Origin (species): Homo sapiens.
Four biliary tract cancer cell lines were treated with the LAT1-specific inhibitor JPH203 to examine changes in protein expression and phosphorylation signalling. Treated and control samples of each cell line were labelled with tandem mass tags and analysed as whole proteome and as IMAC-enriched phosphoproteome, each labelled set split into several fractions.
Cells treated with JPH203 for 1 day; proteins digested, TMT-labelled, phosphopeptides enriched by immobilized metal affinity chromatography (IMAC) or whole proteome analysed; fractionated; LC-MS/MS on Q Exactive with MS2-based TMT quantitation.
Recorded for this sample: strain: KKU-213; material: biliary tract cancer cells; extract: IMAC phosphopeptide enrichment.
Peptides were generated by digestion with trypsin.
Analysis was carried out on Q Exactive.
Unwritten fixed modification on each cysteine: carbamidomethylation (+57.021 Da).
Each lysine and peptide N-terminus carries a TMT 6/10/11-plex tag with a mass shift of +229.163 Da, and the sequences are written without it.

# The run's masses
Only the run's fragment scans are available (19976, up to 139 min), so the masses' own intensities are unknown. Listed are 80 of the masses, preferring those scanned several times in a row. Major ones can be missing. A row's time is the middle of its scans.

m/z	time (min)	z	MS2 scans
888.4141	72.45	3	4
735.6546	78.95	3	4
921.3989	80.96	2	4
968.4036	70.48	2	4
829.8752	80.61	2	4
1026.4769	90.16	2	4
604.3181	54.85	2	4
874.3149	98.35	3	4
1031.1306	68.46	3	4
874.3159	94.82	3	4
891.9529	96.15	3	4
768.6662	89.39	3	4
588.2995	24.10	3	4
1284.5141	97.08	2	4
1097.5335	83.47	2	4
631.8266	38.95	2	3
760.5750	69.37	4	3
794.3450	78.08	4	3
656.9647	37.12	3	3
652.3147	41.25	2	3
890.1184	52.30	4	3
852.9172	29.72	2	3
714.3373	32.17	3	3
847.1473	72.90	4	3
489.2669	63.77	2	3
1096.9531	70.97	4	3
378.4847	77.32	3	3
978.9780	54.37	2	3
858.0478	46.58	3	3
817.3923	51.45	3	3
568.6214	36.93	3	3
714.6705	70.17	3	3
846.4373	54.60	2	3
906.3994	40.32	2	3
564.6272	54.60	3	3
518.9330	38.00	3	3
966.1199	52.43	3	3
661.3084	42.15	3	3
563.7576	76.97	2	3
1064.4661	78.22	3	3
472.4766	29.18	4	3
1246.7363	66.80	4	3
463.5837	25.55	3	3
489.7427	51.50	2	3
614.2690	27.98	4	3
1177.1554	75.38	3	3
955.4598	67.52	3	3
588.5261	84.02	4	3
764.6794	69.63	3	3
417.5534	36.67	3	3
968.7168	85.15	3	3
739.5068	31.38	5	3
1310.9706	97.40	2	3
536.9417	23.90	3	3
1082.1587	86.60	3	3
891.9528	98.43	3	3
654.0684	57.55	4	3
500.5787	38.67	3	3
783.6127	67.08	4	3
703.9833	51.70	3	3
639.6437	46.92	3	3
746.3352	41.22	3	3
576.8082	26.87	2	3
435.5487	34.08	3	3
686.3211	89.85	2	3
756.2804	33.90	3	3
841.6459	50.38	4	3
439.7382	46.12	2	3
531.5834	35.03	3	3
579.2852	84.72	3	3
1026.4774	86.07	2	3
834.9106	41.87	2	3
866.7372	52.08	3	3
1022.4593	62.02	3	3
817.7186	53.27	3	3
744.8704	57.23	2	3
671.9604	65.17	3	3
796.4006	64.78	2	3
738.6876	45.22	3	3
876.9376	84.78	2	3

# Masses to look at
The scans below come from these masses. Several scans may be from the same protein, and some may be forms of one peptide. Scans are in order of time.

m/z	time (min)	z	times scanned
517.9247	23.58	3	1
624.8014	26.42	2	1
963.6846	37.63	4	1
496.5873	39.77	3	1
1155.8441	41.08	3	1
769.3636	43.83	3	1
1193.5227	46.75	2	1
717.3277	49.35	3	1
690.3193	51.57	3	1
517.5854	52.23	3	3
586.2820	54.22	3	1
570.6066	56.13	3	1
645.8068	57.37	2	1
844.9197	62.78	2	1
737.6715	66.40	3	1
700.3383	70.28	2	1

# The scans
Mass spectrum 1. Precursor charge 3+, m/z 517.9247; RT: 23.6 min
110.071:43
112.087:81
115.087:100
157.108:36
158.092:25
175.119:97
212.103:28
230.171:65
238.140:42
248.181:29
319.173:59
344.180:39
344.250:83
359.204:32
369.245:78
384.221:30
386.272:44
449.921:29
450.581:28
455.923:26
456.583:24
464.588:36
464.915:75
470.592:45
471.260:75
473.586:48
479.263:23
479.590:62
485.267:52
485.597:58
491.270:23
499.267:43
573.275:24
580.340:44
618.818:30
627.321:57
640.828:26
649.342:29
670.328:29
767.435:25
Sequences that fit:
#1 RPNTS[Phospho]PDRGSR: 98%
Source protein: Zinc finger CCCH domain-containing protein 18 (ZC3H18, Q86VM9)
Peaks accounted for: y1 at 175.119; y3 at 319.173; y4(2+) at 238.140; y6(2+) at 344.180; b1 at 386.272; y1-H2O at 157.108; y1-NH3 at 158.092; y5-NH3 at 573.275; y6-NH3 at 670.328; b3-NH3 at 580.340; b5-H3PO4 at 767.435; b5-H3PO4(2+) at 384.221; parent-H3PO4(3+) at 485.267; imm(R-NH3) at 112.087; whole tag at 230.171; parent-H3PO4(3+)+i at 485.597

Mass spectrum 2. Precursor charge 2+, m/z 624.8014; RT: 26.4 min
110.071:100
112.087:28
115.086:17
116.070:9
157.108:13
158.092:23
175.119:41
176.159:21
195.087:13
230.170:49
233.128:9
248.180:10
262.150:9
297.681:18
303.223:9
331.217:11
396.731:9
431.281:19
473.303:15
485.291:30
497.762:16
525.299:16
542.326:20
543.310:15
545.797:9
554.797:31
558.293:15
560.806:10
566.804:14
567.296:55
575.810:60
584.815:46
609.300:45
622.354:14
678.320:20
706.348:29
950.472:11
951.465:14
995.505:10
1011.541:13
Sequences that fit:
#1 SRS[Phospho]PYSSR: 98%
Source protein: Cyclin-dependent kinase 13 (CDK13, Q14004)
Peaks accounted for: y1 at 175.119; y2 at 262.150; y5 at 609.300; b2 at 473.303; y1-H2O at 157.108; y1-NH3 at 158.092; y6-H3PO4 at 678.320; b3-H3PO4 at 542.326; parent-H3PO4(2+) at 575.810; imm(R-NH3) at 112.087; whole tag at 230.170

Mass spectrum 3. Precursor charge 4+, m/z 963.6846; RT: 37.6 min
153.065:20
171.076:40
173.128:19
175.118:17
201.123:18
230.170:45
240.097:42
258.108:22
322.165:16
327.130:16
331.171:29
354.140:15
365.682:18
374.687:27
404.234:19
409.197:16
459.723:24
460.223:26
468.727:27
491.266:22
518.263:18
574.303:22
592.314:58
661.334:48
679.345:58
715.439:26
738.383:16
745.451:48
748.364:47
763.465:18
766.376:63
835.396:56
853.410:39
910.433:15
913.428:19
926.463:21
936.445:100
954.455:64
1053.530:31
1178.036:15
Sequences that fit:
#1 SSSTSSSTVTSSAGSEQQNQS[Phospho]SSGSESTDKGSSR with an M+1 precursor: 10%
#2 SSSTSSSTVTS[Phospho]SAGSEQQNQSSSGSESTDKGSSR with an M+1 precursor: 10%
#3 SSSTSSSTVTSS[Phospho]AGSEQQNQSSSGSESTDKGSSR with an M+1 precursor: 10%
#4 SSSTSSSTVTSSAGS[Phospho]EQQNQSSSGSESTDKGSSR with an M+1 precursor: 10%
Source protein: RING1 and YY1-binding protein (RYBP, Q8N488), if the peptide is right
Fragments explained for the first candidate: y1 at 175.118; y5 at 763.465; b2 at 404.234; b3 at 491.266; b4 at 592.314; b5 at 679.345; b6 at 766.376; b7 at 853.410; b8 at 954.455; b9 at 1053.530; y3-H2O at 331.171; y5-H2O at 745.451; b4-H2O at 574.303; b5-H2O at 661.334; b6-H2O at 748.364; b7-H2O at 835.396; b8-H2O at 936.445; a6 at 738.383; a8 at 926.463; int TV-CO at 173.128; int TV at 201.123; int EQ-H2O at 240.097; int EQ at 258.108; whole tag at 230.170

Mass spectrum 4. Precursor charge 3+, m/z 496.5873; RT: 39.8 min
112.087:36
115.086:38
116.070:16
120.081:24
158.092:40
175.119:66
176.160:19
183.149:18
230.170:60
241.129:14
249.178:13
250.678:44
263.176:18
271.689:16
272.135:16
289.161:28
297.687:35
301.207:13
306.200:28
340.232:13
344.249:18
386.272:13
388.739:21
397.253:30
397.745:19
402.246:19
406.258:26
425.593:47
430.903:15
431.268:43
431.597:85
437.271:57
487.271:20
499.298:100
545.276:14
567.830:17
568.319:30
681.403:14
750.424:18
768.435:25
Sequences that fit:
#1 RRS[Phospho]LS[Phospho]PLGGR: 99%
Source protein: Cyclin-dependent kinase 13 (CDK13, Q14004)
Peaks accounted for: y1 at 175.119; y3 at 289.161; y4 at 402.246; y5 at 499.298; b1 at 386.272; b2(2+) at 271.689; y1-NH3 at 158.092; y3-NH3 at 272.135; y6-H3PO4 at 568.319; y7-H3PO4 at 681.403; b2-NH3(2+) at 263.176; b3-H3PO4(2+) at 306.200; imm(R-NH3) at 112.087; whole tag at 230.170

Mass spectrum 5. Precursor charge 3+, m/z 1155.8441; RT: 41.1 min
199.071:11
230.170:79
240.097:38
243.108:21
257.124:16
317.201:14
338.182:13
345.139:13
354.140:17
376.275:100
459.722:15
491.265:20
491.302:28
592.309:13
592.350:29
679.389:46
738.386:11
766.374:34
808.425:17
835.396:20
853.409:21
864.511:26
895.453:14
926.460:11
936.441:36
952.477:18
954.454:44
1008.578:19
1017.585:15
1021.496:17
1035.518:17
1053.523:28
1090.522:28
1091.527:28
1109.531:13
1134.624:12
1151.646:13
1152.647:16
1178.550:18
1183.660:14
Sequences that fit:
#1 SSSTSSSTVTSSAGSEQQNQSSS[Phospho]GSESTDK with an M+2 precursor: 65%
#2 SSSTSSSTVTSSAGSEQQNQS[Phospho]SSGSESTDK with an M+2 precursor: 10%
#3 SSSTSSSTVTSSAGSEQQNQSS[Phospho]SGSESTDK with an M+2 precursor: 10%
#4 SSSTSSSTVTS[Phospho]SAGSEQQNQSSSGSESTDK with an M+2 precursor: 5%
Source protein: RING1 and YY1-binding protein (RYBP, Q8N488)
Fragments explained for the first candidate: y1 at 376.275; y2 at 491.302; y3 at 592.350; y5 at 808.425; y6 at 895.453; y7 at 952.477; b1 at 317.201; b3 at 491.265; b4 at 592.309; b6 at 766.374; b7 at 853.409; b8 at 954.454; b9 at 1053.523; y8-H3PO4 at 1021.496; b7-H2O at 835.396; b8-H2O at 936.441; b9-H2O at 1035.518; a6 at 738.386; a8 at 926.460; int QN at 243.108; int QQ at 257.124; int SEQ at 345.139; whole tag at 230.170

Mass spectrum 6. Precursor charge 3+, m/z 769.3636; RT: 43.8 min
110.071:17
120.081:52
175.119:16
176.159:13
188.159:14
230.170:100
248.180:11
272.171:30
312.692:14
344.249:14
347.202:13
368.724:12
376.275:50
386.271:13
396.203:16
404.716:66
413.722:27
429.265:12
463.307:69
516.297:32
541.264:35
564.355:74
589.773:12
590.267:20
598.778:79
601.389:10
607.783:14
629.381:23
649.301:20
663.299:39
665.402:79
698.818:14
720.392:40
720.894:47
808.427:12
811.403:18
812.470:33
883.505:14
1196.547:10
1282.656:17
Sequences that fit:
#1 RTHS[Phospho]DASDDEAFTTSK: 90%
Source protein: Rho GTPase-activating protein 5 (ARHGAP5, Q13017)
Peaks accounted for: y1 at 376.275; y2 at 463.307; y3 at 564.355; y4 at 665.402; y5 at 812.470; y6 at 883.505; b1 at 386.271; b3(2+) at 312.692; b4-H3PO4(2+) at 347.202; b5-H3PO4 at 808.427; b5-H3PO4(2+) at 404.716; b8-H3PO4(2+) at 541.264; b9-H3PO4 at 1196.547; b9-H3PO4(2+) at 598.778; b10-H3PO4(2+) at 663.299; b11-H3PO4(2+) at 698.818; imm(H) at 110.071; imm(F) at 120.081; whole tag at 230.170

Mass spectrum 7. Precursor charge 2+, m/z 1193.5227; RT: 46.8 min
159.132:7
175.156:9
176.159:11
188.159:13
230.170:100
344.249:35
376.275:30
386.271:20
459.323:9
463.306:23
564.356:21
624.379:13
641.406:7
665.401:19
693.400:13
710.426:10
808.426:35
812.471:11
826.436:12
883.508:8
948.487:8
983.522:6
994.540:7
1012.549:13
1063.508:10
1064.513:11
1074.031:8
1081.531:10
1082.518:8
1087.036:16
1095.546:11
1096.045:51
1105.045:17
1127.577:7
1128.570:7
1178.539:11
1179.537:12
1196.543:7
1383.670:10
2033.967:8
Relative to scan 6, the neutral mass is about 79.96 Da heavier. Shared peaks include that scan's b1, y1, y2, y3, y4, y5 and y6.
Sequences that fit:
#1 RTHS[Phospho]DAS[Phospho]DDEAFTTSK: 95%
Source protein: Rho GTPase-activating protein 5 (ARHGAP5, Q13017)
Peaks accounted for: y1 at 376.275; y2 at 463.306; y3 at 564.356; y4 at 665.401; y5 at 812.471; y6 at 883.508; y7 at 1012.549; y8 at 1127.577; b1 at 386.271; b3 at 624.379; y7-H2O at 994.540; b4-H3PO4 at 693.400; b5-H3PO4 at 808.426; a2 at 459.323; whole tag at 230.170

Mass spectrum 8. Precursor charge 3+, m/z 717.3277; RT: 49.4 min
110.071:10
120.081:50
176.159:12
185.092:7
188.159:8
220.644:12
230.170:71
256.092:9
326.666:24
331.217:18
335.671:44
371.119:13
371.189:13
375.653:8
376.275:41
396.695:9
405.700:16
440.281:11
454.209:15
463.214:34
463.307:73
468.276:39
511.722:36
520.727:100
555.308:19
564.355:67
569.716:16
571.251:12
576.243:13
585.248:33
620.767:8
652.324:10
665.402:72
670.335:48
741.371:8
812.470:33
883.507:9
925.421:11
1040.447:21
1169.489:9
Relative to scan 6, this peptide measures about 156.11 Da lighter. Shared peaks include that scan's y1, y2, y3, y4, y5 and y6.
Sequences that fit:
#1 THSDAS[Phospho]DDEAFTTSK: 99%
Source protein: Rho GTPase-activating protein 5 (ARHGAP5, Q13017)
Peaks accounted for: y1 at 376.275; y2 at 463.307; y3 at 564.355; y4 at 665.402; y5 at 812.470; y6 at 883.507; b1 at 331.217; b2 at 468.276; b3 at 555.308; b4 at 670.335; b4(2+) at 335.671; b5 at 741.371; b5(2+) at 371.189; b8(2+) at 569.716; b4-H2O at 652.324; b4-H2O(2+) at 326.666; b6-H3PO4(2+) at 405.700; b7-H3PO4 at 925.421; b7-H3PO4(2+) at 463.214; b8-H3PO4 at 1040.447; b8-H3PO4(2+) at 520.727; b9-H3PO4 at 1169.489; b9-H3PO4(2+) at 585.248; b10-H3PO4(2+) at 620.767; a2 at 440.281; imm(H) at 110.071; imm(F) at 120.081; whole tag at 230.170

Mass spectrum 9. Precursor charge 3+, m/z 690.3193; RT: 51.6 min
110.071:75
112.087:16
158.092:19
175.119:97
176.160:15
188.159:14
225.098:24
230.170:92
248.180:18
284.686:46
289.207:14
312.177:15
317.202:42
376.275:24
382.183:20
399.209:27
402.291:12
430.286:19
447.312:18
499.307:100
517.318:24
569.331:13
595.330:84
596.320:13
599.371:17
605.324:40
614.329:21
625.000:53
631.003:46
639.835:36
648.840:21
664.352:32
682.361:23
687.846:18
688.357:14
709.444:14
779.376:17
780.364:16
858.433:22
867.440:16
Sequences that fit:
#1 SLS[Phospho]PLGGRDDS[Phospho]PVSHR: 99%
Source protein: Cyclin-dependent kinase 13 (CDK13, Q14004)
Peaks accounted for: y1 at 175.119; y2 at 312.177; y3 at 399.209; y5 at 595.330; b1 at 317.202; b2 at 430.286; y1-NH3 at 158.092; y3-NH3 at 382.183; y6-H3PO4 at 664.352; y7-H3PO4 at 779.376; y13-H3PO4(2+) at 687.846; b3-H3PO4 at 499.307; b5-H3PO4 at 709.444; b10-H3PO4(2+) at 605.324; a1 at 289.207; a2 at 402.291; int SH at 225.098; imm(H) at 110.071; imm(R-NH3) at 112.087; whole tag at 230.170

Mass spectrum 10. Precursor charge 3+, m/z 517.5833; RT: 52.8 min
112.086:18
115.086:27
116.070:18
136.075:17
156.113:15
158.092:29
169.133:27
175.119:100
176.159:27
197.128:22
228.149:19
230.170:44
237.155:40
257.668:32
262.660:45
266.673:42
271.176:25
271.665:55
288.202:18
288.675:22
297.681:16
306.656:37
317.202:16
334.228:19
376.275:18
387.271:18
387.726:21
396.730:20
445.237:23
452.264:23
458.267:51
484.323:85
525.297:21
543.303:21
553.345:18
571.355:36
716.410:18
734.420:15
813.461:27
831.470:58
Sequences that fit:
#1 SRS[Phospho]PYS[Phospho]PVLR: 90%
Source protein: Cyclin-dependent kinase 13 (CDK13, Q14004)
Peaks accounted for: y1 at 175.119; y2 at 288.202; y3 at 387.271; y4 at 484.323; b1 at 317.202; b2(2+) at 237.155; y1-NH3 at 158.092; y2-NH3 at 271.176; y5-H3PO4 at 553.345; y6-H3PO4 at 716.410; y7-H3PO4 at 813.461; b2-H2O(2+) at 228.149; b3-H3PO4(2+) at 271.665; int PV-CO at 169.133; int PV at 197.128; imm(R-NH3) at 112.086; imm(Y) at 136.075; whole tag at 230.170

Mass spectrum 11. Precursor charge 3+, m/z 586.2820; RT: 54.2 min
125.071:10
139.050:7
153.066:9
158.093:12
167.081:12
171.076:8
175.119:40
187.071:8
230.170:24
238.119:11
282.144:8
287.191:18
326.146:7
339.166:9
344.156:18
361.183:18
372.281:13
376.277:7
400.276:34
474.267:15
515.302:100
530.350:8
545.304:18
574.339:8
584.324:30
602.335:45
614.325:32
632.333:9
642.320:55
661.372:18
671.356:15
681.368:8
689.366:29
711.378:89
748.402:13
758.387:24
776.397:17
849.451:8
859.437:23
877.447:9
Sequences that fit:
#1 GLDSSSTAPS[Phospho]ALGER: 99%
Source protein: Period circadian protein homolog 1 (PER1, O15534)
Peaks accounted for: y1 at 175.119; y3 at 361.183; y4 at 474.267; y5 at 545.304; b1 at 287.191; b2 at 400.276; b3 at 515.302; b4 at 602.335; b5 at 689.366; b6 at 776.397; b7 at 877.447; y1-NH3 at 158.093; y3-NH3 at 344.156; y6-H3PO4 at 614.325; y7-H3PO4 at 711.378; b4-H2O at 584.324; b5-H2O at 671.356; b6-H2O at 758.387; b7-H2O at 859.437; a2 at 372.281; a4 at 574.339; a5 at 661.372; a6 at 748.402; a7 at 849.451; int GE at 187.071; whole tag at 230.170

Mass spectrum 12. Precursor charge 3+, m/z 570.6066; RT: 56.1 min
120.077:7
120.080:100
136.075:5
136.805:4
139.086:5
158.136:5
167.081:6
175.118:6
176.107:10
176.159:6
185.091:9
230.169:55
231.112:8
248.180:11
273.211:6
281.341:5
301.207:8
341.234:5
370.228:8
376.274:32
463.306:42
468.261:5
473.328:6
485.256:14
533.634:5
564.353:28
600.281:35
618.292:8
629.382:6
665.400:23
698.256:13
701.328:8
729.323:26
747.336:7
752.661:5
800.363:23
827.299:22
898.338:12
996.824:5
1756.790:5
Compared with scan 8, the neutral mass is about 440.16 Da lighter. Shared peaks include scan 8's y1, y2, y3 and y4. Moved by the same mass: scan 8's b5 to 301.207 (b1 here).
Sequences that fit:
#1 AS[Phospho]DDEAFTTSK: 99%
Source protein: Rho GTPase-activating protein 5 (ARHGAP5, Q13017)
Peaks accounted for: y1 at 376.274; y2 at 463.306; y3 at 564.353; y4 at 665.400; b1 at 301.207; b4 at 698.256; b5 at 827.299; b6 at 898.338; b2-H3PO4 at 370.228; b3-H3PO4 at 485.256; b4-H3PO4 at 600.281; b5-H3PO4 at 729.323; b6-H3PO4 at 800.363; a1 at 273.211; imm(F) at 120.080; whole tag at 230.169

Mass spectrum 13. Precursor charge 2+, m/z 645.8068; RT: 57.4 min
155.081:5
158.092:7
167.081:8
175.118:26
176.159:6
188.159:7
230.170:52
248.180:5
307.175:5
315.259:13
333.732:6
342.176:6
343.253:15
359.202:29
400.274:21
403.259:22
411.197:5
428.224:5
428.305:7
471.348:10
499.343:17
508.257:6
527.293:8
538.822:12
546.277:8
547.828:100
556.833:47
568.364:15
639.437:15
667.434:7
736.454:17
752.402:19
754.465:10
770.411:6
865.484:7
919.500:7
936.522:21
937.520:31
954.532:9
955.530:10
Sequences that fit:
#1 LGVS[Phospho]VS[Phospho]PSR: 95%
Source protein: Zinc finger CCCH domain-containing protein 18 (ZC3H18, Q86VM9)
Peaks accounted for: y1 at 175.118; y3 at 359.202; b1 at 343.253; b2 at 400.274; b3 at 499.343; y1-NH3 at 158.092; y3-NH3 at 342.176; y4-H3PO4 at 428.224; y5-H3PO4 at 527.293; b4-H3PO4 at 568.364; b5-H3PO4 at 667.434; a1 at 315.259; a3 at 471.348; whole tag at 230.170

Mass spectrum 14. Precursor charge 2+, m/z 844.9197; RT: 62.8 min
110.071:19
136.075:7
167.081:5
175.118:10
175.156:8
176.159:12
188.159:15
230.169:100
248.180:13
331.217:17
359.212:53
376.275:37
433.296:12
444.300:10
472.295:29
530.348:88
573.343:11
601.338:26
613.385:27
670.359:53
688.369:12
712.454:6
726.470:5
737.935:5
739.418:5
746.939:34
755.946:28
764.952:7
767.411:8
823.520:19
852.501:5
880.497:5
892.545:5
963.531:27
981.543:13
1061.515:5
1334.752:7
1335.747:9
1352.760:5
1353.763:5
Sequences that fit:
#1 ELES[Phospho]PLT[Phospho]PGK: 99%
Source protein: Zinc finger protein 609 (ZNF609, O15014)
Peaks accounted for: y1 at 376.275; y2 at 433.296; y3 at 530.348; b1 at 359.212; b2 at 472.295; b3 at 601.338; y4-H3PO4 at 613.385; y5-H3PO4 at 726.470; y6-H3PO4 at 823.520; b4-H3PO4 at 670.359; b5-H3PO4 at 767.411; b6-H3PO4 at 880.497; b7-H3PO4 at 1061.515; a1 at 331.217; a2 at 444.300; a3 at 573.343; whole tag at 230.169

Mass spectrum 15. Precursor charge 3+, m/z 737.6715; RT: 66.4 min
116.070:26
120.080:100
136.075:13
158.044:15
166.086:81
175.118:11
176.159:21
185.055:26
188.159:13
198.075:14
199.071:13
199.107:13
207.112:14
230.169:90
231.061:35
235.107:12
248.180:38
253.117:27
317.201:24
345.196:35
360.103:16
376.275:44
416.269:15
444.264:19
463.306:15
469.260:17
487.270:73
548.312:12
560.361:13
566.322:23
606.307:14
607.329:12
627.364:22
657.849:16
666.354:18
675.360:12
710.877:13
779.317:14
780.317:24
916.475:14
Sequences that fit:
#1 SST[Phospho]PKGDMSAVNDESF with an M+1 precursor: 40%
#2 SS[Phospho]TPKGDMSAVNDESF with an M+1 precursor: 20%
#3 SSTPKGDMS[Phospho]AVNDESF with an M+1 precursor: 15%
#4 SSTPKGDMSAVNDES[Phospho]F with an M+1 precursor: 10%
Source protein: RING1 and YY1-binding protein (RYBP, Q8N488)
Fragments explained for the first candidate: y1 at 166.086; y2 at 253.117; b1 at 317.201; b7(2+) at 606.307; y2-H2O at 235.107; b3-H3PO4 at 487.270; b9-H3PO4(2+) at 666.354; int PKGD at 627.364; imm(F) at 120.080; whole tag at 230.169

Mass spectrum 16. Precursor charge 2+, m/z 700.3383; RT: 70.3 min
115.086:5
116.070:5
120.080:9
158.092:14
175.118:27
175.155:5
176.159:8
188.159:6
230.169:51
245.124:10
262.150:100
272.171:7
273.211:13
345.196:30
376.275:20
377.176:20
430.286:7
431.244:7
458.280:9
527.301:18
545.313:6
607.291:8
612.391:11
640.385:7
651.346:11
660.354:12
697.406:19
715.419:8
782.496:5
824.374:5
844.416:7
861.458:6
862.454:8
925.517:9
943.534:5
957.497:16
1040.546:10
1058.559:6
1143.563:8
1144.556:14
Sequences that fit:
#1 DLS[Phospho]LGLDDSR: 99%
Source protein: Cyclin-dependent kinase 13 (CDK13, Q14004)
Peaks accounted for: y1 at 175.118; y2 at 262.150; y3 at 377.176; b1 at 345.196; b2 at 458.280; y1-NH3 at 158.092; y2-NH3 at 245.124; y8-H3PO4 at 844.416; y9-H3PO4 at 957.497; b3-H3PO4 at 527.301; b4-H3PO4 at 640.385; b5-H3PO4 at 697.406; b7-H3PO4 at 925.517; b8-H3PO4 at 1040.546; a2 at 430.286; parent-H3PO4(2+) at 651.346; whole tag at 230.169

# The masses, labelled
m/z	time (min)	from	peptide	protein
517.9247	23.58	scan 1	RPNTS[Phospho]PDRGSR	ZC3H18
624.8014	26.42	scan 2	SRS[Phospho]PYSSR	CDK13
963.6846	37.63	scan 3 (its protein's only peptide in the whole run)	SSSTSSSTVTSSAGSEQQNQS[Phospho]SSGSESTDKGSSR with an M+1 precursor (only a guess)	RYBP, if the peptide is right (rests on one peptide)
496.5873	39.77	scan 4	RRS[Phospho]LS[Phospho]PLGGR	CDK13
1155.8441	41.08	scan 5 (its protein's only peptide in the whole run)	SSSTSSSTVTSSAGSEQQNQSSS[Phospho]GSESTDK with an M+2 precursor (site uncertain)	RYBP (rests on one peptide)
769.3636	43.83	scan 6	RTHS[Phospho]DASDDEAFTTSK	ARHGAP5
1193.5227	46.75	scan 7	RTHS[Phospho]DAS[Phospho]DDEAFTTSK	ARHGAP5
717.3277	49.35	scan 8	THSDAS[Phospho]DDEAFTTSK	ARHGAP5
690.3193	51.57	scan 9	SLS[Phospho]PLGGRDDS[Phospho]PVSHR	CDK13
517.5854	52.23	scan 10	SRS[Phospho]PYS[Phospho]PVLR	CDK13
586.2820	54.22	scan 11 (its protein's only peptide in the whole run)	GLDSSSTAPS[Phospho]ALGER	PER1 (rests on one peptide)
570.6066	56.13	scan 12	AS[Phospho]DDEAFTTSK	ARHGAP5
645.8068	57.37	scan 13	LGVS[Phospho]VS[Phospho]PSR	ZC3H18
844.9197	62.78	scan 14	ELES[Phospho]PLT[Phospho]PGK	ZNF609
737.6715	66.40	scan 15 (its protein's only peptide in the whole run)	SST[Phospho]PKGDMSAVNDESF with an M+1 precursor (site uncertain)	RYBP (rests on one peptide)
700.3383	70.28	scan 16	DLS[Phospho]LGLDDSR	CDK13

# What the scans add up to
- Scans 1 and 13: 2 peptides of Zinc finger CCCH domain-containing protein 18 (ZC3H18, Q86VM9). These scans cover residues 529-537 and 848-858 of its 953 residues.
- Scans 2, 4, 9, 10 and 16: 5 peptides of Cyclin-dependent kinase 13 (CDK13, Q14004). These scans cover residues 313-330, 395-404, 411-418 and 1046-1055 of its 1512 residues.
- Scans 5 and 15: 2 peptides of RING1 and YY1-binding protein (RYBP, Q8N488). These scans cover residues 179-208 and 213-228 of its 228 residues. Scan 3 may belong here too.
- Scans 6, 7, 8 and 12: 3 peptides of Rho GTPase-activating protein 5 (ARHGAP5, Q13017). These scans cover residues 1170-1185 of its 1502 residues.